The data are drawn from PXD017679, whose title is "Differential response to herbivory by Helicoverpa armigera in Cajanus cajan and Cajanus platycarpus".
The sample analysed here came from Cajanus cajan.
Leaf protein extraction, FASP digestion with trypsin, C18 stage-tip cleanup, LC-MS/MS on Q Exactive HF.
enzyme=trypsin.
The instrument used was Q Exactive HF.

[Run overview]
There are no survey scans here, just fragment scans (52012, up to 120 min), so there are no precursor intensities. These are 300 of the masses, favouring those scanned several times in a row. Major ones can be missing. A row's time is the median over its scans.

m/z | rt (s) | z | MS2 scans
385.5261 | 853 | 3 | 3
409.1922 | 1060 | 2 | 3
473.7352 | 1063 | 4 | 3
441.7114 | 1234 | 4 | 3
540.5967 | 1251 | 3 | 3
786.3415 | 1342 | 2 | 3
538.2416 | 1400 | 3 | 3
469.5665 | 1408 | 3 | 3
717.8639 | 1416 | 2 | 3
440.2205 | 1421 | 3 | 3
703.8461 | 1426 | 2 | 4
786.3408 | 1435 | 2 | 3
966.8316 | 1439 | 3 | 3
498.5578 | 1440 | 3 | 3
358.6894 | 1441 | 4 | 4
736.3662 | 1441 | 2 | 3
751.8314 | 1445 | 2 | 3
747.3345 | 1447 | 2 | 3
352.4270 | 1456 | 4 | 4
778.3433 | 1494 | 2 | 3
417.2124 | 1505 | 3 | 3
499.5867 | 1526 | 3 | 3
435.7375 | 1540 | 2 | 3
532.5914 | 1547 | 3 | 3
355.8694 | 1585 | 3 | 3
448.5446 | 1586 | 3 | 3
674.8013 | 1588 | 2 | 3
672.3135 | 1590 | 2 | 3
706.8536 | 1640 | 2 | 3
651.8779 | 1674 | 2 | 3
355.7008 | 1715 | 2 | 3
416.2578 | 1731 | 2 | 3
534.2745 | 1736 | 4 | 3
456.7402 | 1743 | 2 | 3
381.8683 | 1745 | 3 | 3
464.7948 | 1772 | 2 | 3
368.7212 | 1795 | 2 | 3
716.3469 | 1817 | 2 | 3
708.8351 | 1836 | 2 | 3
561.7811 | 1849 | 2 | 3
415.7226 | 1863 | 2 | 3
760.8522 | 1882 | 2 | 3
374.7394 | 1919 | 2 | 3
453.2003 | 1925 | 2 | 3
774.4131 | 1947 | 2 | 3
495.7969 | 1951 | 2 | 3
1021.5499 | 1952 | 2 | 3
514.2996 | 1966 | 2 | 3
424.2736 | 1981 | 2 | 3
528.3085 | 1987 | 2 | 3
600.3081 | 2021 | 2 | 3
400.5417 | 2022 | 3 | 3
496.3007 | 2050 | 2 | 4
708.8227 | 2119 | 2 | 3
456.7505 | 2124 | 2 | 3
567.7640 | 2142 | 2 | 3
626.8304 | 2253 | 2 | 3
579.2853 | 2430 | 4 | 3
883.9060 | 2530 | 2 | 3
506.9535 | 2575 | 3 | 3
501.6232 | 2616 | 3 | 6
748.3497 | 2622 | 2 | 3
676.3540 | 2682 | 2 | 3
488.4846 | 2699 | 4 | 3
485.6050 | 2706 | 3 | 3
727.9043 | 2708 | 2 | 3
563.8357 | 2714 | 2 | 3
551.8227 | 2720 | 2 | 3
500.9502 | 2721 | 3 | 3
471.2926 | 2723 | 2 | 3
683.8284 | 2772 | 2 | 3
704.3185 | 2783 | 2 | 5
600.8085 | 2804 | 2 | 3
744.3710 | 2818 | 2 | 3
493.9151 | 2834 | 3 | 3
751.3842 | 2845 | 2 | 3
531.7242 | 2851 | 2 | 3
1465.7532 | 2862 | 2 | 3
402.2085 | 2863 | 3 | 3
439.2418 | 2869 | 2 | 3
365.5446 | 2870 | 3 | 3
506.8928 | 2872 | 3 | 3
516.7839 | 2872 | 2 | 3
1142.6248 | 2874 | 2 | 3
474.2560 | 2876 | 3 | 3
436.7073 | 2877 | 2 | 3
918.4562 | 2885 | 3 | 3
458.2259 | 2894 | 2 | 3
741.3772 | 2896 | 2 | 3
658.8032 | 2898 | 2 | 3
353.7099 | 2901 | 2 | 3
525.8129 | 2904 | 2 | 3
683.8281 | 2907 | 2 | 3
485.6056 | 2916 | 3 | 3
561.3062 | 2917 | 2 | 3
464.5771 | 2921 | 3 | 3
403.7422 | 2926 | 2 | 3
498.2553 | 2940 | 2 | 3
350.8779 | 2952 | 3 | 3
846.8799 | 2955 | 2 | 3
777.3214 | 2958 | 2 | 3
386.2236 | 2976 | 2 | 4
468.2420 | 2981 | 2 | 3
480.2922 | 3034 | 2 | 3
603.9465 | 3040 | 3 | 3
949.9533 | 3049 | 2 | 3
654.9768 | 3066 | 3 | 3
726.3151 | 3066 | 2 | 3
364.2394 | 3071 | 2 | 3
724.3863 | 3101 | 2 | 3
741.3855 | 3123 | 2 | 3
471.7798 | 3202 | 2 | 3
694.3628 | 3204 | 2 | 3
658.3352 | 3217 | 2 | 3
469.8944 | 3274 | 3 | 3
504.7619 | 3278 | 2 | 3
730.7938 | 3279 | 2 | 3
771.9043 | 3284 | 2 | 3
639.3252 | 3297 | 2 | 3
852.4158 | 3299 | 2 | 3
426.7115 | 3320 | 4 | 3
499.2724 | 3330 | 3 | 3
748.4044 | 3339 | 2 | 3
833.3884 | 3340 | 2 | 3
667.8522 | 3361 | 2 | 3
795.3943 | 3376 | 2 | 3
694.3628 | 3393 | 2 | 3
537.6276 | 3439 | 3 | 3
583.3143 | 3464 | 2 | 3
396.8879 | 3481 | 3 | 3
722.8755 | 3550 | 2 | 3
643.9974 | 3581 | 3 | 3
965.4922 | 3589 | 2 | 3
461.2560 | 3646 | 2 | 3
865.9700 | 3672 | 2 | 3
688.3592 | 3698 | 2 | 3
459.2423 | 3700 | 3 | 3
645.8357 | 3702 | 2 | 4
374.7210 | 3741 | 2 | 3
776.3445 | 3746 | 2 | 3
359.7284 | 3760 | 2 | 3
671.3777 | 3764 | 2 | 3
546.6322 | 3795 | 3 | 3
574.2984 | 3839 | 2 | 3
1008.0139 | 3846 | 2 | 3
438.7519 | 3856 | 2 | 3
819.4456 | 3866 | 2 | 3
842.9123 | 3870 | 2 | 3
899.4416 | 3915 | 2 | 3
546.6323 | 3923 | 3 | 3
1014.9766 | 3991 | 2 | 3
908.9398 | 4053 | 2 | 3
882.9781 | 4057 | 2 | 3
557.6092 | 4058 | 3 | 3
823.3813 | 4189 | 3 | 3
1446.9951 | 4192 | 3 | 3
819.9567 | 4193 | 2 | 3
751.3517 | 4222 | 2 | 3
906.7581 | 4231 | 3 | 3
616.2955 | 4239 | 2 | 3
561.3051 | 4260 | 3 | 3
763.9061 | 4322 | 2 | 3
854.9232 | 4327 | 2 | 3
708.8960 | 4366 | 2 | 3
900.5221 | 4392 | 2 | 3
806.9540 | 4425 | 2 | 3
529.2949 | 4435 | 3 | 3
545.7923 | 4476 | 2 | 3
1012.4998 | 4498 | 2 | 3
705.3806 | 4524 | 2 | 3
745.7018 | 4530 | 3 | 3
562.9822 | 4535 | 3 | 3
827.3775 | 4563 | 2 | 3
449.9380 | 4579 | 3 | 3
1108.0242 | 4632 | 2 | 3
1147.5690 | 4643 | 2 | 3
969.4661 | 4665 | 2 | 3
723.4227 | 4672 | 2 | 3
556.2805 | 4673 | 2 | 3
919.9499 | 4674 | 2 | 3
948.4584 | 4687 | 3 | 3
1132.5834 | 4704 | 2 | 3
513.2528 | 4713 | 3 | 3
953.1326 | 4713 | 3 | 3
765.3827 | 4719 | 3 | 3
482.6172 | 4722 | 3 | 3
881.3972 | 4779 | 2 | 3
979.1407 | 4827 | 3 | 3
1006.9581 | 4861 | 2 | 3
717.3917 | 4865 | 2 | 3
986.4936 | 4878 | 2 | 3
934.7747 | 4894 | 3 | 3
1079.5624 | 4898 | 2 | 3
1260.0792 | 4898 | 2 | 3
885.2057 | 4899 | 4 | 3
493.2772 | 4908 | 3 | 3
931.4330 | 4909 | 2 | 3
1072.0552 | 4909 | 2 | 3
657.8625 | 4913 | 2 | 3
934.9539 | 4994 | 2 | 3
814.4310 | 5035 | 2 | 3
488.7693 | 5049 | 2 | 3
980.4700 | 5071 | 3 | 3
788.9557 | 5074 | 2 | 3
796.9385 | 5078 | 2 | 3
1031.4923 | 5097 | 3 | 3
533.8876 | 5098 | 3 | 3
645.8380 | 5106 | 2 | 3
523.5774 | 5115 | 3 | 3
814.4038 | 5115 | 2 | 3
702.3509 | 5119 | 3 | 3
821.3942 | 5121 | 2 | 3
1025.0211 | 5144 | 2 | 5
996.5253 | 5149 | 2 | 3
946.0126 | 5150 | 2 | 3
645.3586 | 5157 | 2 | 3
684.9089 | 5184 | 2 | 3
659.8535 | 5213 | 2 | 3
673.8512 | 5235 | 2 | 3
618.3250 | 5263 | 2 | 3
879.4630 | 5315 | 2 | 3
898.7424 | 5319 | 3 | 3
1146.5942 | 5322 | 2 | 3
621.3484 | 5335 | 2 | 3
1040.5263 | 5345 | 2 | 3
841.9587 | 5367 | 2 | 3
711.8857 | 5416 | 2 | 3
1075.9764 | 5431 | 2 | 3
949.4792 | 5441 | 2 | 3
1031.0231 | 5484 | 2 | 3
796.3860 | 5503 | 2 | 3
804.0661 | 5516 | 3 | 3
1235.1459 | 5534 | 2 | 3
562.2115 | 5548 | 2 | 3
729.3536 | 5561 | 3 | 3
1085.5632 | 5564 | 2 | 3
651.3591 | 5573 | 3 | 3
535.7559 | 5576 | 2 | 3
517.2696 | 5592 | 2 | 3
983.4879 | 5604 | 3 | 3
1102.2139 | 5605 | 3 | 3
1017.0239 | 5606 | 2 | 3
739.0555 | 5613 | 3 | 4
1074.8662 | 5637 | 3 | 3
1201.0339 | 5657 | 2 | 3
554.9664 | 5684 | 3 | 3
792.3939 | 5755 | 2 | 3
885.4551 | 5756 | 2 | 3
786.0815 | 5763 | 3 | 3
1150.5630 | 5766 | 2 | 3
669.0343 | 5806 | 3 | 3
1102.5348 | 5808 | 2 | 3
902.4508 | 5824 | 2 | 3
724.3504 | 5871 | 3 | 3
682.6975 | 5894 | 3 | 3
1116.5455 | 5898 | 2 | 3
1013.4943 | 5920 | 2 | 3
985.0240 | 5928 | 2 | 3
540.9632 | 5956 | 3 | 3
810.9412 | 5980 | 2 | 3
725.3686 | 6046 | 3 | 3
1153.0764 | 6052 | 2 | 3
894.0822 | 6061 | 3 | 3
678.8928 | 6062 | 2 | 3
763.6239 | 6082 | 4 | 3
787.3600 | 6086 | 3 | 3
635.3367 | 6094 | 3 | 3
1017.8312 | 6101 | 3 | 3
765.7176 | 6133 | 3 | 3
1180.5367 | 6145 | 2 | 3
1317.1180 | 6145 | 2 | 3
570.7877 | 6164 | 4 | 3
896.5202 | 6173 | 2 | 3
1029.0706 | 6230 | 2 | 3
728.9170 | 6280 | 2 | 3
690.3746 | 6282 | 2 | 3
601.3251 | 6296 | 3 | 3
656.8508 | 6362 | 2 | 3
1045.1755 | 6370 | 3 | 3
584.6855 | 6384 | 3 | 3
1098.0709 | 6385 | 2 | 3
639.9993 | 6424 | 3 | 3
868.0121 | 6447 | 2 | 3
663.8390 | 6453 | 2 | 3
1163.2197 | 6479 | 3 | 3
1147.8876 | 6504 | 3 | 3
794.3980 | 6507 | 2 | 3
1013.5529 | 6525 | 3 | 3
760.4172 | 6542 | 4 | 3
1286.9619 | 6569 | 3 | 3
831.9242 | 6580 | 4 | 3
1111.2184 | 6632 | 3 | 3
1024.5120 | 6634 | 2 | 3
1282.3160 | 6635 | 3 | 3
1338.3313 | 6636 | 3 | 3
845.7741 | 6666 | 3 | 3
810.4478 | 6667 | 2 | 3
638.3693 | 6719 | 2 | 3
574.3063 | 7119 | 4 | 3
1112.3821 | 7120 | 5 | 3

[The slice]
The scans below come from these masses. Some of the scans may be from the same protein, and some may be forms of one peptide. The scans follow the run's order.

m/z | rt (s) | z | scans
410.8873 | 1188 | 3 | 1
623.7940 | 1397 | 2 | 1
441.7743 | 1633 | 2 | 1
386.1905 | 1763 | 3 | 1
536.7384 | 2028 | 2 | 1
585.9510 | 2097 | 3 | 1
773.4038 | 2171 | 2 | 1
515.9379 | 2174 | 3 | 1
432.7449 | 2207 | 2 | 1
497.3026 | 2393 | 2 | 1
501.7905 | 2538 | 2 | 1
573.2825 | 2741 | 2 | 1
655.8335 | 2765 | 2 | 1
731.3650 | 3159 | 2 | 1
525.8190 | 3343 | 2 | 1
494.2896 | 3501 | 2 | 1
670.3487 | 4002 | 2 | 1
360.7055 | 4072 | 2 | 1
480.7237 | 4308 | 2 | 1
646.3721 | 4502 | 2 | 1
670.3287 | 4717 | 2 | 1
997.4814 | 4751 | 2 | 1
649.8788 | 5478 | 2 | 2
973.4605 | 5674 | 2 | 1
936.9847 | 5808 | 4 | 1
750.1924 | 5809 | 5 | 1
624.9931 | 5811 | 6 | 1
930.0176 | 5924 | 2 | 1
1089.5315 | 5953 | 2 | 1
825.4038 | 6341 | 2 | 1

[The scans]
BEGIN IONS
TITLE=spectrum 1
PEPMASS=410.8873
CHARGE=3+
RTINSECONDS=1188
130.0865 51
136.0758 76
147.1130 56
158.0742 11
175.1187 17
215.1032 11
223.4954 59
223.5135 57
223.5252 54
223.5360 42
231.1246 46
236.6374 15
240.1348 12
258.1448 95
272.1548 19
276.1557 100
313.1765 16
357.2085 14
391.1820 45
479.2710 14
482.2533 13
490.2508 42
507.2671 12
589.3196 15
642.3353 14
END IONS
Call: YKHAAAVVDEK (fairly confident)
Source protein: Acyl-CoA-binding domain-containing protein 4 (KK1_023082, A0A151T0U9)
Matched peaks: 130.0865 is y1-NH3, 136.0758 is imm Y, 147.1130 is y1, 215.1032 is int VD, 258.1448 is y2-H2O, 276.1557 is y2, 391.1820 is y3, 482.2533 is b4-H2O, 490.2508 is y4, 589.3196 is y5, 642.3353 is b6

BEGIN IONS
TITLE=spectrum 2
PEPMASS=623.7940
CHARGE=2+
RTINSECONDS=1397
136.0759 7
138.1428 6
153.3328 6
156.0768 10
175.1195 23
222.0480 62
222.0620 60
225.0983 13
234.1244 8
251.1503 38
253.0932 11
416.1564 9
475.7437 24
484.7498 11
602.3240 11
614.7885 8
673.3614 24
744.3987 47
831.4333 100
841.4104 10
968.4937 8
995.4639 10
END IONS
Call: YDHSAAIQGER (confident)
Source protein: Acyl-CoA-binding domain-containing protein 4 (KK1_023082, A0A151T0U9)
Matched peaks: 136.0759 is imm Y, 175.1195 is y1, 225.0983 is int HS, 253.0932 is int DH, 416.1564 is b3, 475.7437 is y9-H2O(2+), 484.7498 is y9(2+), 602.3240 is y5, 614.7885 is parent-H2O(2+), 673.3614 is y6, 744.3987 is y7, 831.4333 is y8, 968.4937 is y9

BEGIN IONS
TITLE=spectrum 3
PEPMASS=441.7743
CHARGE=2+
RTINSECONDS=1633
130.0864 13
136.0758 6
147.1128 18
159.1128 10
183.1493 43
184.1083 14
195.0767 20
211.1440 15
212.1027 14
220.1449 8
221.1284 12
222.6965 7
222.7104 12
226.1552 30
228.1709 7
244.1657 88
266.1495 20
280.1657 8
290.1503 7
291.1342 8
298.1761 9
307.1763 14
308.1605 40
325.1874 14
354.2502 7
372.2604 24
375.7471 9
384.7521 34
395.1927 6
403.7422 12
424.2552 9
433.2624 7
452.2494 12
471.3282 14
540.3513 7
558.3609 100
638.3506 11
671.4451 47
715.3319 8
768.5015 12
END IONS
Call: NPLSVKPK (confident)
Source protein: Protein CHLORORESPIRATORY REDUCTION 6, chloroplastic (KK1_003616, A0A151SRE1)
Matched peaks: 130.0864 is y1-NH3, 147.1128 is y1, 183.1493 is int PL-CO, 184.1083 is a2, 195.0767 is b2-NH3, 211.1440 is int PL, 212.1027 is b2, 226.1552 is y2-H2O, 228.1709 is int VK, 244.1657 is y2, 280.1657 is int PLS-H2O, 298.1761 is int PLS, 307.1763 is b3-H2O, 308.1605 is b3-NH3, 325.1874 is b3, 354.2502 is y3-H2O, 372.2604 is y3, 375.7471 is y7-H2O(2+), 384.7521 is y7(2+), 395.1927 is b4-NH3, 433.2624 is parent-NH3(2+), 471.3282 is y4, 540.3513 is y5-H2O, 558.3609 is y5, 671.4451 is y6, 768.5015 is y7

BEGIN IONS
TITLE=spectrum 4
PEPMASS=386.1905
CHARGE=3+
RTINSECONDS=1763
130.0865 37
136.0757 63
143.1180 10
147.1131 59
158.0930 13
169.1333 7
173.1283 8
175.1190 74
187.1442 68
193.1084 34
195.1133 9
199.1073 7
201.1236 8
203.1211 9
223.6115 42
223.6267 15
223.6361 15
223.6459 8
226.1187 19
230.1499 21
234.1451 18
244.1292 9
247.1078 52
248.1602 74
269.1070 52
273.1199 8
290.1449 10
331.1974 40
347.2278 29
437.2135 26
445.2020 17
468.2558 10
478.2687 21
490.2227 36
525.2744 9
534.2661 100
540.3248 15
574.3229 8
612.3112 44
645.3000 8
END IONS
Call: HMKPEPFDR (confident)
Source protein: Calcium-binding protein CML13 (KK1_013527, A0A151TJG5)
Matched peaks: 158.0930 is y1-NH3, 175.1190 is y1, 199.1073 is b3(2+), 269.1070 is b2, 273.1199 is y2-NH3, 290.1449 is y2, 437.2135 is y3, 534.2661 is y4, 645.3000 is y5-H2O

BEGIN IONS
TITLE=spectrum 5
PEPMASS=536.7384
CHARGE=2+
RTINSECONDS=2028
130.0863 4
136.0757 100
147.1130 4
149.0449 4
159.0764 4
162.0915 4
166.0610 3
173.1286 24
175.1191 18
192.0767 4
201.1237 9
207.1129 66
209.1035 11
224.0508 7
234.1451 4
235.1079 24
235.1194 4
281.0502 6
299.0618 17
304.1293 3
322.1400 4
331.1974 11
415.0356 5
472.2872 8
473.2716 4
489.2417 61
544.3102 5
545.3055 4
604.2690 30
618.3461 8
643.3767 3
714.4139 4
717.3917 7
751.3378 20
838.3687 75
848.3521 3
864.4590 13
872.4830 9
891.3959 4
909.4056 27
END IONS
Call: YASFDGQER (confident)
Source protein: N-acyl-aliphatic-L-amino acid amidohydrolase (KK1_032660, A0A151RTC1)
Matched peaks: 136.0757 is imm Y, 159.0764 is int AS, 175.1191 is y1, 207.1129 is a2, 235.1079 is b2, 304.1293 is b3-H2O, 322.1400 is b3, 489.2417 is y4, 604.2690 is y5, 751.3378 is y6, 838.3687 is y7, 891.3959 is y8-H2O, 909.4056 is y8
Likely interfering peptide: TVSAAVAAAPSK, charge 2, m/z 536.80; its peaks: 147.1130 is y1, 201.1237 is b2, 234.1451 is y2, 331.1974 is y3, 473.2716 is y5, 544.3102 is y6, 643.3767 is y7, 714.4139 is y8, 872.4830 is y10

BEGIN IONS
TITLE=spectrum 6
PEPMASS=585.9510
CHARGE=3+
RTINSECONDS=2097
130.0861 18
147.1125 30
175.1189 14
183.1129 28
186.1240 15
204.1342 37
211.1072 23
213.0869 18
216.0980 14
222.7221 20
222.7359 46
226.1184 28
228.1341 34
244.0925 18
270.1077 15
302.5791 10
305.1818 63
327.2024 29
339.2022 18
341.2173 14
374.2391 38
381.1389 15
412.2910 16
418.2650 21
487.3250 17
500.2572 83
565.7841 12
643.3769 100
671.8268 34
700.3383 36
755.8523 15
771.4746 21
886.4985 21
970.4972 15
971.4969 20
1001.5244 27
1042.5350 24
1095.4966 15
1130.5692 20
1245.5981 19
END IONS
Call: INEGPDEDDKPQITGK (confident)
Source protein: Enhancer of mRNA-decapping protein 4 (KK1_017342, A0A151T6Z2)
Matched peaks: 130.0861 is y1-NH3, 147.1125 is y1, 186.1240 is y2-H2O, 204.1342 is y2, 211.1072 is b2-NH3, 213.0869 is int PD, 216.0980 is int NE-CO, 226.1184 is int PQ, 228.1341 is b2, 244.0925 is int NE, 270.1077 is int GPD, 305.1818 is y3, 339.2022 is int PQI, 418.2650 is y4, 565.7841 is y10(2+), 643.3769 is y6, 671.8268 is y12(2+), 700.3383 is y13(2+), 755.8523 is y14-H2O(2+), 771.4746 is y7, 886.4985 is y8, 1001.5244 is y9, 1130.5692 is y10, 1245.5981 is y11

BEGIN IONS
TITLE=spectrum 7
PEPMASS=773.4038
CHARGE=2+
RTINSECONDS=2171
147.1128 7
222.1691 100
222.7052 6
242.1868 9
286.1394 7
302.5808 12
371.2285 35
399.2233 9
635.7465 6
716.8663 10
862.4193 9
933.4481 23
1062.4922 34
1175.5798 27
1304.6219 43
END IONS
Call: IKEIEAEQEETVK (confident)
Source protein: protein-disulfide reductase (KK1_001121, A0A151SJE2)
Matched peaks: 147.1128 is y1, 242.1868 is b2, 371.2285 is b3, 716.8663 is y12(2+), 862.4193 is y7, 933.4481 is y8, 1062.4922 is y9, 1175.5798 is y10, 1304.6219 is y11

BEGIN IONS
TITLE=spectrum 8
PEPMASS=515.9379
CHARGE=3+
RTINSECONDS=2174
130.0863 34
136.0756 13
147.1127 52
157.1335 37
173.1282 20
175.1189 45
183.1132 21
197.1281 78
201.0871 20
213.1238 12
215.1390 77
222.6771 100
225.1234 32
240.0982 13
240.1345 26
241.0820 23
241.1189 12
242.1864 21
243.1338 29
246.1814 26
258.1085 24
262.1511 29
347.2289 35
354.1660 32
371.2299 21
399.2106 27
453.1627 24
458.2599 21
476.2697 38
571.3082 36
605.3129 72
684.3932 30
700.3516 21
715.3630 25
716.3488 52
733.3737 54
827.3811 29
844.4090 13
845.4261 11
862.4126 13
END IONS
Same neutral mass as scan 7, in a different charge state and at about the same time. The peaks in common include scan 7's b2, b3, y1 and y7.
Call: IKEIEAEQEETVK (confident)
Source protein: protein-disulfide reductase (KK1_001121, A0A151SJE2)
Matched peaks: 130.0863 is y1-NH3, 147.1127 is y1, 201.0871 is int EA, 215.1390 is int EI-CO, 225.1234 is int EI-H2O, 240.0982 is int EQ-H2O, 242.1864 is b2, 243.1338 is int EI, 246.1814 is y2, 258.1085 is int EQ, 347.2289 is y3, 371.2299 is b3, 458.2599 is y4-H2O, 476.2697 is y4, 605.3129 is y5, 684.3932 is b6, 700.3516 is b12(2+), 715.3630 is y6-H2O, 716.3488 is y6-NH3, 733.3737 is y6, 844.4090 is y7-H2O, 862.4126 is y7

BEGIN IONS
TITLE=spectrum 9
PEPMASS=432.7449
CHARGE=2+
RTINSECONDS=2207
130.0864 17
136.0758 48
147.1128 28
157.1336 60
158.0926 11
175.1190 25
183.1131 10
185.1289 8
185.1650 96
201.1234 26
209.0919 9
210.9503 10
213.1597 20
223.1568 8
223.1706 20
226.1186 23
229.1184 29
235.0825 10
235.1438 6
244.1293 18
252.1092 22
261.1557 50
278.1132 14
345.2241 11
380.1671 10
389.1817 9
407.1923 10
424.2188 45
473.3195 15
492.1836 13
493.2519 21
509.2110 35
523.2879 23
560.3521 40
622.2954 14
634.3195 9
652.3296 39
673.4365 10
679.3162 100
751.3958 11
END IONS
Call: LVEVYNK (confident)
Source protein: protein-disulfide reductase (KK1_001121, A0A151SJE2)
Matched peaks: 130.0864 is y1-NH3, 136.0758 is imm Y, 147.1128 is y1, 185.1650 is a2, 201.1234 is int VE-CO, 213.1597 is b2, 229.1184 is int VE, 244.1293 is y2-NH3, 261.1557 is y2, 278.1132 is int YN, 407.1923 is y3-NH3, 424.2188 is y3, 523.2879 is y4, 634.3195 is y5-H2O, 652.3296 is y5, 751.3958 is y6

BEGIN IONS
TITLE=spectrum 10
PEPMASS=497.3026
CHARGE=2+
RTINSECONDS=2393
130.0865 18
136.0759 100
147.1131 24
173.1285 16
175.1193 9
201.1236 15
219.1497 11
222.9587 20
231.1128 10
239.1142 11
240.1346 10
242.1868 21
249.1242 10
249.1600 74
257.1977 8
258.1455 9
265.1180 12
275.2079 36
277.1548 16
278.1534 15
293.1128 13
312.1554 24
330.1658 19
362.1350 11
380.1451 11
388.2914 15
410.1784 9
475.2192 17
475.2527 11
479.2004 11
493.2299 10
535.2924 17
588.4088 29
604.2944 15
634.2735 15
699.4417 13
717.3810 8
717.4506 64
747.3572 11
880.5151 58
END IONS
Call: IYESIIKK (confident)
Source protein: N-acyl-aliphatic-L-amino acid amidohydrolase (KK1_032660, A0A151RTC1)
Matched peaks: 130.0865 is y1-NH3, 136.0759 is imm Y, 147.1131 is y1, 173.1285 is int SI-CO, 201.1236 is int SI, 242.1868 is int IK, 249.1600 is a2, 257.1977 is y2-H2O, 265.1180 is int YE-CO, 275.2079 is y2, 277.1548 is b2, 293.1128 is int YE, 312.1554 is int ESI-H2O, 330.1658 is int ESI, 362.1350 is int YES-H2O, 380.1451 is int YES, 388.2914 is y3, 475.2192 is b4-H2O, 493.2299 is b4, 588.4088 is y5, 699.4417 is y6-H2O, 717.4506 is y6, 880.5151 is y7

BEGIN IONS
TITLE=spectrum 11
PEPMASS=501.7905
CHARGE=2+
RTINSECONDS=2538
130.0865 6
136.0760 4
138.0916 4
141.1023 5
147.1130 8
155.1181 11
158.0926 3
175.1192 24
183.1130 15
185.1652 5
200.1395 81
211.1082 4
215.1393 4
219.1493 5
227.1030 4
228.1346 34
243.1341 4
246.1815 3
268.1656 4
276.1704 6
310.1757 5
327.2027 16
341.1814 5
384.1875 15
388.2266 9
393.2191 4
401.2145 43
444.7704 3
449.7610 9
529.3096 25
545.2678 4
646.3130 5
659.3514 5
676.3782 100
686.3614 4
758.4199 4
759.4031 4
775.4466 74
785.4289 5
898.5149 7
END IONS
Call: NLVFKPER (confident)
Source protein: Cyanobacterial aminoacyl-tRNA synthetase CAAD domain-containing protein (KK1_011292, A0A151TY83)
Matched peaks: 158.0926 is y1-NH3, 175.1192 is y1, 200.1395 is a2, 211.1082 is b2-NH3, 227.1030 is int PE, 228.1346 is b2, 276.1704 is int FK, 310.1757 is b3-NH3, 327.2027 is b3, 384.1875 is y3-NH3, 388.2266 is y6(2+), 401.2145 is y3, 444.7704 is y7(2+), 529.3096 is y4, 659.3514 is y5-NH3, 676.3782 is y5, 758.4199 is y6-NH3, 775.4466 is y6

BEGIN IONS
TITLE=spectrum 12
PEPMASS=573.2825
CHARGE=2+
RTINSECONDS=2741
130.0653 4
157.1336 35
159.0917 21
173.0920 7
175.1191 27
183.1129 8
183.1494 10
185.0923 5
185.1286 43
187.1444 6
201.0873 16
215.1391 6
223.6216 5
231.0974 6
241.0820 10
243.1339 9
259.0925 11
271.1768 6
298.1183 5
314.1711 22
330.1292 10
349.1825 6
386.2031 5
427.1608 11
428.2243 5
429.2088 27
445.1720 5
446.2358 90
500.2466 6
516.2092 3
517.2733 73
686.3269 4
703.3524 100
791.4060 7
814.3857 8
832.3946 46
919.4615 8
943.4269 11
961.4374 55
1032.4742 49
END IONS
Call: IAEEWAPSSR (confident)
Source protein: N-acyl-aliphatic-L-amino acid amidohydrolase (KK1_032660, A0A151RTC1)
Matched peaks: 157.1336 is a2, 159.0917 is imm W, 173.0920 is int AE-CO, 175.1191 is y1, 185.0923 is int PS, 185.1286 is b2, 201.0873 is int AE, 231.0974 is int EE-CO, 241.0820 is int EE-H2O, 259.0925 is int EE, 314.1711 is b3, 330.1292 is int AEE, 349.1825 is y3, 427.1608 is int EEW-H2O, 428.2243 is y4-H2O, 429.2088 is y4-NH3, 445.1720 is int EEW, 446.2358 is y4, 500.2466 is y5-NH3, 516.2092 is int AEEW, 517.2733 is y5, 686.3269 is y6-NH3, 703.3524 is y6, 814.3857 is y7-H2O, 832.3946 is y7, 943.4269 is y8-H2O, 961.4374 is y8, 1032.4742 is y9

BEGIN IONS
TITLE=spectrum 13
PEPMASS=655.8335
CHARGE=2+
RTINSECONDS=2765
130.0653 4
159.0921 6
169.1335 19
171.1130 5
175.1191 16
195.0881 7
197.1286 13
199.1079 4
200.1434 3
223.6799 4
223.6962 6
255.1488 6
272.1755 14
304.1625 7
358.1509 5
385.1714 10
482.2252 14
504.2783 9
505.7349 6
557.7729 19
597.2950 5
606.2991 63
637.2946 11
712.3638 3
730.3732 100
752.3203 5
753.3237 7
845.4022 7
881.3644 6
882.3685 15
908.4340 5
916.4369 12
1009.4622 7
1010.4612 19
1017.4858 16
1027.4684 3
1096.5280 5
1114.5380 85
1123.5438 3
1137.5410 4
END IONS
Call: VPPTADPESLER (confident)
Source protein: N-acyl-aliphatic-L-amino acid amidohydrolase (KK1_032660, A0A151RTC1)
Matched peaks: 169.1335 is a2, 171.1130 is int PT-CO, 175.1191 is y1, 197.1286 is b2, 199.1079 is int PT, 304.1625 is y2, 385.1714 is int PTAD, 482.2252 is int PPTAD, 504.2783 is y4, 557.7729 is y10(2+), 597.2950 is y11-H2O(2+), 606.2991 is y11(2+), 712.3638 is y6-H2O, 730.3732 is y6, 845.4022 is y7, 916.4369 is y8, 1017.4858 is y9, 1096.5280 is y10-H2O, 1114.5380 is y10

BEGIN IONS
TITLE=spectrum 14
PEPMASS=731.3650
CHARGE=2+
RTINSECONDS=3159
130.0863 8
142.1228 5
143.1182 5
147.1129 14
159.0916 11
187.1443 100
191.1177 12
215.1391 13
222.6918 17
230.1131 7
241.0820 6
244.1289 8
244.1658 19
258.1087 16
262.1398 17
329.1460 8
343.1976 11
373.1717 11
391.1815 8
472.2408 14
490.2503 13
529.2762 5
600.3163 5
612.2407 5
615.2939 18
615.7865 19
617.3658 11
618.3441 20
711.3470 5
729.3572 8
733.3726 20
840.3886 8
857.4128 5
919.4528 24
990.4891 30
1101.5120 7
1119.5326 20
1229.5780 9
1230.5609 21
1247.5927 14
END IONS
Call: TIQEAWDKVEDK (confident)
Source protein: Cyanobacterial aminoacyl-tRNA synthetase CAAD domain-containing protein (KK1_011292, A0A151TY83)
Matched peaks: 130.0863 is y1-NH3, 147.1129 is y1, 159.0916 is imm W, 187.1443 is a2, 215.1391 is b2, 230.1131 is int QE-CO, 244.1289 is y2-H2O, 258.1087 is int QE, 262.1398 is y2, 329.1460 is int QEA, 343.1976 is b3, 373.1717 is y3-H2O, 391.1815 is y3, 472.2408 is b4, 490.2503 is y4, 529.2762 is int WDKV, 615.2939 is y10-H2O(2+), 615.7865 is y10-NH3(2+), 618.3441 is y5, 711.3470 is b6-H2O, 729.3572 is b6, 733.3726 is y6, 919.4528 is y7, 990.4891 is y8, 1101.5120 is y9-H2O, 1119.5326 is y9, 1229.5780 is y10-H2O, 1230.5609 is y10-NH3, 1247.5927 is y10

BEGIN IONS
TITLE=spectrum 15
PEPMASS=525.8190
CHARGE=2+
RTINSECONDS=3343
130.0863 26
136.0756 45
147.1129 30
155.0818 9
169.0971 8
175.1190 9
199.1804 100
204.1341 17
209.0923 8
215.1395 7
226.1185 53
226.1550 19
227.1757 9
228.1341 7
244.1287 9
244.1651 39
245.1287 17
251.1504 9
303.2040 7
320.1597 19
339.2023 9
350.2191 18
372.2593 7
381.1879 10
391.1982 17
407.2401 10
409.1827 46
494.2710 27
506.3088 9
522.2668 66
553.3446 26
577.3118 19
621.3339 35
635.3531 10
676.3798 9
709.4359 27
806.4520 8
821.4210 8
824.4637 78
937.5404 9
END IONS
Call: LIDGVHLVGK (confident)
Source protein: Enhancer of mRNA-decapping protein 4 (KK1_017342, A0A151T6Z2)
Matched peaks: 130.0863 is y1-NH3, 147.1129 is y1, 199.1804 is a2, 204.1341 is y2, 227.1757 is b2, 303.2040 is y3, 350.2191 is int VHL, 407.2401 is int GVHL, 409.1827 is int DGVH, 553.3446 is y5, 635.3531 is b6, 709.4359 is y7, 806.4520 is y8-H2O, 824.4637 is y8, 937.5404 is y9

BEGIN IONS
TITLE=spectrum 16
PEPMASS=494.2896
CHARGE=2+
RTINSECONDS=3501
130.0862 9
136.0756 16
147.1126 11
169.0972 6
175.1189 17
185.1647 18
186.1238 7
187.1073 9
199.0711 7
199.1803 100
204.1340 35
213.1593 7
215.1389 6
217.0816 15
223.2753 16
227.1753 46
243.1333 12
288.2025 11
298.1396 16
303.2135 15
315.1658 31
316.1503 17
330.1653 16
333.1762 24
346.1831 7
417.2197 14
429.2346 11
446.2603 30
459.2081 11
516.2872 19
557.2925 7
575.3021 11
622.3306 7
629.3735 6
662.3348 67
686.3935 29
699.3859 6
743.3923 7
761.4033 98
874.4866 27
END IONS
Call: ILVSELEGK (confident)
Source protein: protein-disulfide reductase (KK1_001121, A0A151SJE2)
Matched peaks: 130.0862 is y1-NH3, 147.1126 is y1, 185.1647 is int LV-CO, 186.1238 is y2-H2O, 187.1073 is y2-NH3, 199.0711 is int SE-H2O, 199.1803 is a2, 204.1340 is y2, 213.1593 is int LV, 215.1389 is int EL-CO, 217.0816 is int SE, 227.1753 is b2, 243.1333 is int EL, 315.1658 is y3-H2O, 316.1503 is y3-NH3, 330.1653 is int SEL, 333.1762 is y3, 429.2346 is y4-NH3, 446.2603 is y4, 459.2081 is int SELE, 557.2925 is y5-H2O, 575.3021 is y5, 662.3348 is y6, 743.3923 is y7-H2O, 761.4033 is y7, 874.4866 is y8

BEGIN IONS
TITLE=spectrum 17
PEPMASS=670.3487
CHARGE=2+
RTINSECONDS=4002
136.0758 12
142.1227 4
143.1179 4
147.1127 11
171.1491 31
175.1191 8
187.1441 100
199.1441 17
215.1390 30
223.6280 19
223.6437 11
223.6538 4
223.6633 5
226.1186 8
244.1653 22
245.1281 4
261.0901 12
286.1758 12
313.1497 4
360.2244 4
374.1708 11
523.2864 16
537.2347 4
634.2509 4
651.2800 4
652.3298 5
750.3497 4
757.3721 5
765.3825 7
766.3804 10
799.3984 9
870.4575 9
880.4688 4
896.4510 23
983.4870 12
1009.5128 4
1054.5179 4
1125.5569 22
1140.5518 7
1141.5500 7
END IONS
Call: TIAASPFEYNVK (confident)
Source protein: La protein isogeny (KK1_014667, A0A151SWQ9)
Matched peaks: 136.0758 is imm Y, 147.1127 is y1, 187.1441 is a2, 215.1390 is b2, 245.1281 is int PF, 286.1758 is b3, 360.2244 is y3, 374.1708 is int PFE, 523.2864 is y4, 537.2347 is int PFEY, 651.2800 is int PFEYN, 652.3298 is y5, 750.3497 is int PFEYNV, 799.3984 is y6, 896.4510 is y7, 983.4870 is y8, 1054.5179 is y9, 1125.5569 is y10

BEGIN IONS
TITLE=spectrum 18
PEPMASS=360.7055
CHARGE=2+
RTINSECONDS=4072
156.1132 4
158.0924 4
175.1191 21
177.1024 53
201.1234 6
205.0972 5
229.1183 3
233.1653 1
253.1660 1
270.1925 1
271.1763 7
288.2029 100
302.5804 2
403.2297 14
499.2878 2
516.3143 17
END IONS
Call: GFLANAK (tentative)
Source protein: Uncharacterized protein At4g26480 family (KK1_017359, A0A151T6Y5), if the peptide is right
Matched peaks: 177.1024 is a2, 201.1234 is y2-NH3, 205.0972 is b2, 403.2297 is y4, 499.2878 is y5-NH3, 516.3143 is y5

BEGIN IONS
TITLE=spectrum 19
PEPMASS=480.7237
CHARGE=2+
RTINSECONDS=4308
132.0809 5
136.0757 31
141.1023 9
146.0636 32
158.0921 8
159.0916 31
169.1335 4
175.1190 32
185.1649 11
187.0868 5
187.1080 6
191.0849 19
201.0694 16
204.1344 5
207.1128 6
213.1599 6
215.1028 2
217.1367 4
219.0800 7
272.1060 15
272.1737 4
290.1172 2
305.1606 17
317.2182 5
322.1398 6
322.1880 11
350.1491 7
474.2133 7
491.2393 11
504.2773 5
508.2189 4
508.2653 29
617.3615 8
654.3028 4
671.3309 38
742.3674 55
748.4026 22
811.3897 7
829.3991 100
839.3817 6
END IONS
Call: MSAYWFR (confident)
Source protein: Beta-glucosidase 44 (KK1_011759, A0A151TEN4)
Matched peaks: 136.0757 is imm Y, 158.0921 is y1-NH3, 159.0916 is imm W, 175.1190 is y1, 191.0849 is a2, 201.0694 is b2-H2O, 219.0800 is b2, 272.1060 is b3-H2O, 290.1172 is b3, 305.1606 is y2-NH3, 322.1398 is int SAY, 322.1880 is y2, 350.1491 is int YW, 491.2393 is y3-NH3, 508.2189 is int SAYW, 508.2653 is y3, 654.3028 is y4-NH3, 671.3309 is y4, 742.3674 is y5, 811.3897 is y6-H2O, 829.3991 is y6

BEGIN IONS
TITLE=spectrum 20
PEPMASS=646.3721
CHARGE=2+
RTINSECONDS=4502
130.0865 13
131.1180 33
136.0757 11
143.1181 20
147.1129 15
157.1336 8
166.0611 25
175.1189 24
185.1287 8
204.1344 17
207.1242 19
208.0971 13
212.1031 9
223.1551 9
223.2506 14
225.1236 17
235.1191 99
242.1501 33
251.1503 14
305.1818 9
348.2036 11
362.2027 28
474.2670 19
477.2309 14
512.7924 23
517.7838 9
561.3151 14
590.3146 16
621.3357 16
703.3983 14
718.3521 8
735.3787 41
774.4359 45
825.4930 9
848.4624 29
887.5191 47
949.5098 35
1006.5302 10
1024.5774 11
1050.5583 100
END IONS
Call: GIPHLALLDGTGK (confident)
Source protein: protein-disulfide reductase (KK1_001121, A0A151SJE2)
Matched peaks: 130.0865 is y1-NH3, 143.1181 is a2, 147.1129 is y1, 204.1344 is y2, 305.1818 is y3, 348.2036 is int IPH, 362.2027 is y4, 477.2309 is y5, 512.7924 is y10(2+), 561.3151 is y11(2+), 590.3146 is y6, 703.3983 is y7, 774.4359 is y8, 887.5191 is y9, 1024.5774 is y10

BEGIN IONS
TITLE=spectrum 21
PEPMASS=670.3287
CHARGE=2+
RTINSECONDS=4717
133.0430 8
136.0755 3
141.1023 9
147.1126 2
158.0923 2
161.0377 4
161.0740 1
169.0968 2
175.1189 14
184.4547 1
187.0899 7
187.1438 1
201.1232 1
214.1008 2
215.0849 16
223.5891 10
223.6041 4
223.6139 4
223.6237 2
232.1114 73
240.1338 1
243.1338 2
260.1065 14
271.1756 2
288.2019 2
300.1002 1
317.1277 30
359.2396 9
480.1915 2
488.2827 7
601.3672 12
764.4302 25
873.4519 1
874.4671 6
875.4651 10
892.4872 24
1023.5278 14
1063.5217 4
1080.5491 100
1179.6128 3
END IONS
Call: C(cam)VGMQYLEAIR (confident)
Source protein: N-acyl-aliphatic-L-amino acid amidohydrolase (KK1_032660, A0A151RTC1)
Matched peaks: 133.0430 is a1, 136.0755 is imm Y, 158.0923 is y1-NH3, 175.1189 is y1, 232.1114 is a2, 243.1338 is int LE, 260.1065 is b2, 271.1756 is y2-NH3, 288.2019 is y2, 317.1277 is b3, 359.2396 is y3, 480.1915 is int GMQY, 488.2827 is y4, 601.3672 is y5, 764.4302 is y6, 875.4651 is y7-NH3, 892.4872 is y7, 1023.5278 is y8, 1063.5217 is y9-NH3, 1080.5491 is y9, 1179.6128 is y10

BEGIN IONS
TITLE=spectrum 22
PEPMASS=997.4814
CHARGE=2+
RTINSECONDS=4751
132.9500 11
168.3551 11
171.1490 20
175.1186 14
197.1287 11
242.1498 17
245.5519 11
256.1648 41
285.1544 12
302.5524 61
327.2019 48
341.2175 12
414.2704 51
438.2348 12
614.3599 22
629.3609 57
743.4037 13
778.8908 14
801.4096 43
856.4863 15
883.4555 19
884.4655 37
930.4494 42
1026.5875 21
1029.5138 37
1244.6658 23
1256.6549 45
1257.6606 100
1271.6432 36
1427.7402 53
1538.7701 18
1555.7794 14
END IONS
Call: AGESEFESMGIINTNPVAK (fairly confident)
Source protein: Phosphoglycerate mutase gpmB (KK1_002540, A0A151SNE7)
Matched peaks: 414.2704 is y4, 629.3609 is y6, 743.4037 is y7, 856.4863 is y8, 1026.5875 is y10, 1244.6658 is y12

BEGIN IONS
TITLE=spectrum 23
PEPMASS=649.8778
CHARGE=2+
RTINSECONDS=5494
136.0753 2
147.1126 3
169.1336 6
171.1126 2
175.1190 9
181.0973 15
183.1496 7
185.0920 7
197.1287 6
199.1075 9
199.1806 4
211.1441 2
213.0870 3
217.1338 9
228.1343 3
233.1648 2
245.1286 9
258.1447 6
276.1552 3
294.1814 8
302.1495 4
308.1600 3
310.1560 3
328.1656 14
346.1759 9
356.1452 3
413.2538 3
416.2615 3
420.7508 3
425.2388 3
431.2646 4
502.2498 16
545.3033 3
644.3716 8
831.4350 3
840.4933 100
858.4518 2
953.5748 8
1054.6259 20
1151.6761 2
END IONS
Call: FPTLPVVELQR (confident)
Source protein: WD repeat-containing protein LWD1 (KK1_044144, A0A151QWZ2)
Matched peaks: 169.1336 is int PV-CO, 171.1126 is int PT-CO, 175.1190 is y1, 181.0973 is int PT-H2O, 183.1496 is int LP-CO, 197.1287 is int PV, 199.1075 is int PT, 211.1441 is int LP, 217.1338 is a2, 245.1286 is b2, 328.1656 is b3-H2O, 346.1759 is b3, 416.2615 is y3, 420.7508 is y7(2+), 425.2388 is int PVVE, 545.3033 is y4, 644.3716 is y5, 840.4933 is y7, 953.5748 is y8, 1054.6259 is y9, 1151.6761 is y10

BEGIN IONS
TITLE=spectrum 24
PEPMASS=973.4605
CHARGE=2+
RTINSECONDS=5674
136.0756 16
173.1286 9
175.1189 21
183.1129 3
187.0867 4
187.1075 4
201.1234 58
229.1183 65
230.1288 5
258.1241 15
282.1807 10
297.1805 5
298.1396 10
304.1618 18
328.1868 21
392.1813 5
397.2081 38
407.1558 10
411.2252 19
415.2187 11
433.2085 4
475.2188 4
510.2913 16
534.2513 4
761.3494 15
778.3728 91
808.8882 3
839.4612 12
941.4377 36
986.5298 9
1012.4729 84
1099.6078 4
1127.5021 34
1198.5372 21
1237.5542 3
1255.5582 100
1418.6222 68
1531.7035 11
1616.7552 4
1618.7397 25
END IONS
Call: DLVSLYGADAYPFTEER (confident)
Source protein: protein-disulfide reductase (KK1_001121, A0A151SJE2)
Matched peaks: 136.0756 is imm Y, 175.1189 is y1, 187.1075 is int VS, 201.1234 is a2, 229.1183 is b2, 304.1618 is y2, 328.1868 is b3, 397.2081 is b4-H2O, 407.1558 is int YGAD, 415.2187 is b4, 433.2085 is y3, 475.2188 is int PFTE, 510.2913 is b5-H2O, 534.2513 is y4, 761.3494 is y6-NH3, 778.3728 is y6, 941.4377 is y7, 1012.4729 is y8, 1127.5021 is y9, 1198.5372 is y10, 1237.5542 is y11-H2O, 1255.5582 is y11, 1418.6222 is y12, 1531.7035 is y13, 1618.7397 is y14

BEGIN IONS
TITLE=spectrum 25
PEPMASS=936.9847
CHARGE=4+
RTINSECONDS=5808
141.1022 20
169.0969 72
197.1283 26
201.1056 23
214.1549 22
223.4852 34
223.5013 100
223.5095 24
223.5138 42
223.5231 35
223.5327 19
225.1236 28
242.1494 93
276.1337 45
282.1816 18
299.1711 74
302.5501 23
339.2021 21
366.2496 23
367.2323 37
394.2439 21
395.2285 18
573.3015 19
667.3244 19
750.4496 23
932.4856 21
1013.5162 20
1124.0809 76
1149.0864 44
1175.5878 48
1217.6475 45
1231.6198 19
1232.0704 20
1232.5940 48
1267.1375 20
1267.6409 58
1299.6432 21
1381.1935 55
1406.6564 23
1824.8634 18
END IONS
Call: QLGLPAIGFSPMANTPVLLHDHNEFLHKDEYLK (fairly confident)
Source protein: N-acyl-aliphatic-L-amino acid amidohydrolase (KK1_032660, A0A151RTC1)
Matched peaks: 214.1549 is a2, 225.1236 is b2-NH3, 242.1494 is b2, 282.1816 is int LPA, 299.1711 is b3, 339.2021 is int GLPA, 394.2439 is b4-H2O, 395.2285 is b4-NH3, 573.3015 is int PAIGFS, 667.3244 is y5, 750.4496 is b8, 932.4856 is y7, 1124.0809 is y18(2+), 1231.6198 is y20(2+), 1267.1375 is y21(2+), 1267.6409 is y21(2+) 13C, 1381.1935 is y23(2+), 1824.8634 is y14

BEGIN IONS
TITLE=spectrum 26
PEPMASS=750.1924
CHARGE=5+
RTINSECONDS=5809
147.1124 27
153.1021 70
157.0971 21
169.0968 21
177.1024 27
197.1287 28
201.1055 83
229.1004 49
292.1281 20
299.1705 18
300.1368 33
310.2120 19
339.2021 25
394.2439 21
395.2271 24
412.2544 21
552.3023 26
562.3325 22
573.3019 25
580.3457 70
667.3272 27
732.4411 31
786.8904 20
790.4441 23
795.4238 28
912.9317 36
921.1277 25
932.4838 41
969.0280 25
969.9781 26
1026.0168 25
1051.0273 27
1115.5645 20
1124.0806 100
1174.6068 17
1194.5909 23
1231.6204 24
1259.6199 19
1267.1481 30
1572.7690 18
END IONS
Call: QLGLPAIGFSPMANTPVLLHDHNEFLHKDEYLK as its M+2 isotope (confident)
Source protein: N-acyl-aliphatic-L-amino acid amidohydrolase (KK1_032660, A0A151RTC1)
Matched peaks: 147.1124 is y1, 169.0968 is int PA, 197.1287 is int PV, 201.1055 is int PM-CO, 229.1004 is int PM, 292.1281 is int GFS, 299.1705 is b3, 300.1368 is int PMA, 310.2120 is int PVL, 339.2021 is int GLPA, 394.2439 is b4-H2O, 395.2271 is b4-NH3, 412.2544 is b4, 552.3023 is y4, 562.3325 is b6-H2O, 573.3019 is int PAIGFS, 580.3457 is b6, 667.3272 is y5, 732.4411 is b8-H2O, 786.8904 is y12(2+), 795.4238 is y6, 912.9317 is y14(2+), 921.1277 is y23(3+), 932.4838 is y7, 1026.0168 is y16(2+), 1115.5645 is y18-NH3(2+), 1124.0806 is y18(2+), 1174.6068 is y19(2+), 1231.6204 is y20(2+), 1267.1481 is y21(2+), 1572.7690 is y12

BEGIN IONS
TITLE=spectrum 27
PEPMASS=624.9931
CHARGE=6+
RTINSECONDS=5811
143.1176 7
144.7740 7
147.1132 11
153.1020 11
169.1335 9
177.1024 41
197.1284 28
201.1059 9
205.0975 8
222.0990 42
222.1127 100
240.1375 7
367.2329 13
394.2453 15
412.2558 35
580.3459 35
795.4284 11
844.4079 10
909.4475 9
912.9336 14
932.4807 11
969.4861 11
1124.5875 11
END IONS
Call: QLGLPAIGFSPMANTPVLLHDHNEFLHKDEYLK (fairly confident)
Source protein: N-acyl-aliphatic-L-amino acid amidohydrolase (KK1_032660, A0A151RTC1)
Matched peaks: 147.1132 is y1, 394.2453 is b4-H2O, 412.2558 is b4, 580.3459 is b6, 795.4284 is y6, 844.4079 is y13(2+), 912.9336 is y14(2+), 932.4807 is y7, 969.4861 is y15(2+)

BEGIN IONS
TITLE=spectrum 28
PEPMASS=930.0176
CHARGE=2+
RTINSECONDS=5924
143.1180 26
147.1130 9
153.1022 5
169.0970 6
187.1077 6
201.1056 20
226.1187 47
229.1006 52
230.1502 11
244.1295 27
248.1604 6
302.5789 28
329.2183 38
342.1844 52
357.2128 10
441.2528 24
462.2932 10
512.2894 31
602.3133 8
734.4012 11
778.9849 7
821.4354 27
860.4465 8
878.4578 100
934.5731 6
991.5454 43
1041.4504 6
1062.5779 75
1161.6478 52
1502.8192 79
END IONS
Call: VSGIPMLVAIGSSGQTLTK (confident)
Source protein: protein-disulfide reductase (KK1_001121, A0A151SJE2)
Matched peaks: 147.1130 is y1, 169.0970 is b2-H2O, 187.1077 is b2, 201.1056 is int PM-CO, 226.1187 is b3-H2O, 229.1006 is int PM, 230.1502 is y2-H2O, 244.1295 is b3, 248.1604 is y2, 329.2183 is a4, 342.1844 is int IPM, 357.2128 is b4, 441.2528 is int PMLV, 462.2932 is y4, 512.2894 is int PMLVA, 734.4012 is y7, 821.4354 is y8, 860.4465 is y9-H2O, 878.4578 is y9, 991.5454 is y10, 1062.5779 is y11, 1161.6478 is y12, 1502.8192 is y15

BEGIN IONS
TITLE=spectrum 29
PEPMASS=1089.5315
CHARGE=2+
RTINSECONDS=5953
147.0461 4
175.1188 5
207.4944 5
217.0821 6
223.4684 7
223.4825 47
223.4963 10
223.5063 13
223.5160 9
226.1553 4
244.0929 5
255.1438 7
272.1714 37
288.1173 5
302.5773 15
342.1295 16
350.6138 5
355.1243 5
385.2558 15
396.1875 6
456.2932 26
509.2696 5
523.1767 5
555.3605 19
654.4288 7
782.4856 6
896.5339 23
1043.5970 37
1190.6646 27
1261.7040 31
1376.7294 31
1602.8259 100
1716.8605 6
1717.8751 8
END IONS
Call: SSSEANPEDAFFNQVVALPR (confident)
Source protein: Enhancer of mRNA-decapping protein 4 (KK1_017342, A0A151T6Z2)
Matched peaks: 175.1188 is y1, 217.0821 is int SE, 244.0929 is b3-H2O, 255.1438 is y2-NH3, 272.1714 is y2, 288.1173 is int SEA, 342.1295 is int PED, 385.2558 is y3, 456.2932 is y4, 555.3605 is y5, 654.4288 is y6, 782.4856 is y7, 896.5339 is y8, 1043.5970 is y9, 1190.6646 is y10, 1261.7040 is y11, 1376.7294 is y12, 1602.8259 is y14, 1716.8605 is y15, 1717.8751 is y15 13C

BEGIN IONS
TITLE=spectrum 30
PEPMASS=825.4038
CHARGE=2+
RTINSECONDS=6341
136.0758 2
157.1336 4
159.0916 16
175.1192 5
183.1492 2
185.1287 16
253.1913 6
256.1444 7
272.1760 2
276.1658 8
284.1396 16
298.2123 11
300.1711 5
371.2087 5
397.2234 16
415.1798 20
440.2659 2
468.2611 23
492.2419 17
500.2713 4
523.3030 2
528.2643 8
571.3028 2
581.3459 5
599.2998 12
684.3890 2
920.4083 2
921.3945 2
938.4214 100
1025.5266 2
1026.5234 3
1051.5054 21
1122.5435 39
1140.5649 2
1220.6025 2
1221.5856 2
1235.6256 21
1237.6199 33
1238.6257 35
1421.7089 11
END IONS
Call: MPWLAIPFSDSETR (confident)
Source protein: protein-disulfide reductase (KK1_001121, A0A151SJE2)
Matched peaks: 157.1336 is int LA-CO, 159.0916 is imm W, 175.1192 is y1, 185.1287 is int LA, 256.1444 is int PW-CO, 272.1760 is int WL-CO, 276.1658 is y2, 284.1396 is int PW, 298.2123 is int LAI, 300.1711 is int WL, 371.2087 is int WLA, 397.2234 is int PWL, 415.1798 is b3, 468.2611 is int PWLA, 492.2419 is y4, 500.2713 is a4, 528.2643 is b4, 571.3028 is a5, 581.3459 is int PWLAI, 599.2998 is b5, 920.4083 is y8-H2O, 921.3945 is y8-NH3, 938.4214 is y8, 1025.5266 is b9-H2O, 1026.5234 is b9-H2O 13C, 1051.5054 is y9, 1122.5435 is y10, 1140.5649 is b10-H2O, 1235.6256 is y11, 1421.7089 is y12

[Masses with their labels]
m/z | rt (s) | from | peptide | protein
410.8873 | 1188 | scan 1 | YKHAAAVVDEK | Acyl-CoA-binding domain-containing protein 4 (A0A151T0U9)
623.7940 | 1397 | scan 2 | YDHSAAIQGER | Acyl-CoA-binding domain-containing protein 4 (A0A151T0U9)
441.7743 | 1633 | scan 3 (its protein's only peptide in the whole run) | NPLSVKPK | Protein CHLORORESPIRATORY REDUCTION 6, chloroplastic (A0A151SRE1) (rests on one peptide)
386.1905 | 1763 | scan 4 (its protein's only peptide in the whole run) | HMKPEPFDR | Calcium-binding protein CML13 (A0A151TJG5) (rests on one peptide)
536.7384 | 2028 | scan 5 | YASFDGQER | N-acyl-aliphatic-L-amino acid amidohydrolase (A0A151RTC1)
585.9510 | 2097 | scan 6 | INEGPDEDDKPQITGK | Enhancer of mRNA-decapping protein 4 (A0A151T6Z2)
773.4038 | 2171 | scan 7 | IKEIEAEQEETVK | protein-disulfide reductase (A0A151SJE2)
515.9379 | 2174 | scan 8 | IKEIEAEQEETVK | protein-disulfide reductase (A0A151SJE2)
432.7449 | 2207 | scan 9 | LVEVYNK | protein-disulfide reductase (A0A151SJE2)
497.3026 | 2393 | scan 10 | IYESIIKK | N-acyl-aliphatic-L-amino acid amidohydrolase (A0A151RTC1)
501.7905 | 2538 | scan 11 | NLVFKPER | Cyanobacterial aminoacyl-tRNA synthetase CAAD domain-containing protein (A0A151TY83)
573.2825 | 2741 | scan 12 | IAEEWAPSSR | N-acyl-aliphatic-L-amino acid amidohydrolase (A0A151RTC1)
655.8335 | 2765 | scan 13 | VPPTADPESLER | N-acyl-aliphatic-L-amino acid amidohydrolase (A0A151RTC1)
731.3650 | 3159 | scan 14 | TIQEAWDKVEDK | Cyanobacterial aminoacyl-tRNA synthetase CAAD domain-containing protein (A0A151TY83)
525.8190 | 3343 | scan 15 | LIDGVHLVGK | Enhancer of mRNA-decapping protein 4 (A0A151T6Z2)
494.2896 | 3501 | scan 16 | ILVSELEGK | protein-disulfide reductase (A0A151SJE2)
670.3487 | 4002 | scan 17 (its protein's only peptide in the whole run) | TIAASPFEYNVK | La protein isogeny (A0A151SWQ9) (rests on one peptide)
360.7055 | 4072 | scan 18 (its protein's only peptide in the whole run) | GFLANAK (uncertain) | Uncharacterized protein At4g26480 family (A0A151T6Y5), if the peptide is right (rests on one peptide)
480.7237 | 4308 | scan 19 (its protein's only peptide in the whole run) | MSAYWFR | Beta-glucosidase 44 (A0A151TEN4) (rests on one peptide)
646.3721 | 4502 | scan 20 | GIPHLALLDGTGK | protein-disulfide reductase (A0A151SJE2)
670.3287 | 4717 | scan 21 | C(cam)VGMQYLEAIR | N-acyl-aliphatic-L-amino acid amidohydrolase (A0A151RTC1)
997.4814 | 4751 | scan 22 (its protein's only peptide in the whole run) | AGESEFESMGIINTNPVAK | Phosphoglycerate mutase gpmB (A0A151SNE7) (rests on one peptide)
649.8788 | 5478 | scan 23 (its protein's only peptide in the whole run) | FPTLPVVELQR | WD repeat-containing protein LWD1 (A0A151QWZ2) (rests on one peptide)
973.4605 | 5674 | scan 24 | DLVSLYGADAYPFTEER | protein-disulfide reductase (A0A151SJE2)
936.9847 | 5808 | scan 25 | QLGLPAIGFSPMANTPVLLHDHNEFLHKDEYLK | N-acyl-aliphatic-L-amino acid amidohydrolase (A0A151RTC1)
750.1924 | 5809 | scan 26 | QLGLPAIGFSPMANTPVLLHDHNEFLHKDEYLK as its M+2 isotope | N-acyl-aliphatic-L-amino acid amidohydrolase (A0A151RTC1)
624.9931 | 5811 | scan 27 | QLGLPAIGFSPMANTPVLLHDHNEFLHKDEYLK | N-acyl-aliphatic-L-amino acid amidohydrolase (A0A151RTC1)
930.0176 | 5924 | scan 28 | VSGIPMLVAIGSSGQTLTK | protein-disulfide reductase (A0A151SJE2)
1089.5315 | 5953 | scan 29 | SSSEANPEDAFFNQVVALPR | Enhancer of mRNA-decapping protein 4 (A0A151T6Z2)
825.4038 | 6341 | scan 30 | MPWLAIPFSDSETR | protein-disulfide reductase (A0A151SJE2)

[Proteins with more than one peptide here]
- Scans 1 and 2: 2 peptides of Acyl-CoA-binding domain-containing protein 4 (KK1_023082, A0A151T0U9). These scans cover residues 29-39 and 192-202 of its 506 residues.
- Scans 5, 10, 12, 13, 21, 25, 26 and 27: 6 peptides of N-acyl-aliphatic-L-amino acid amidohydrolase (KK1_032660, A0A151RTC1). These scans cover residues 132-142, 298-309, 311-320, 382-414 and 418-434 of its 441 residues.
- Scans 6, 15 and 29: 3 peptides of Enhancer of mRNA-decapping protein 4 (KK1_017342, A0A151T6Z2). These scans cover residues 25-40, 103-112 and 218-237 of its 1055 residues.
- Scans 7, 8, 9, 16, 20, 24, 28 and 30: 7 peptides of protein-disulfide reductase (KK1_001121, A0A151SJE2). These scans cover residues 94-107, 118-130, 193-201, 222-228, 439-457 and 461-490 of its 549 residues.
- Scans 11 and 14: 2 peptides of Cyanobacterial aminoacyl-tRNA synthetase CAAD domain-containing protein (KK1_011292, A0A151TY83). These scans cover residues 94-105 and 154-161 of its 179 residues.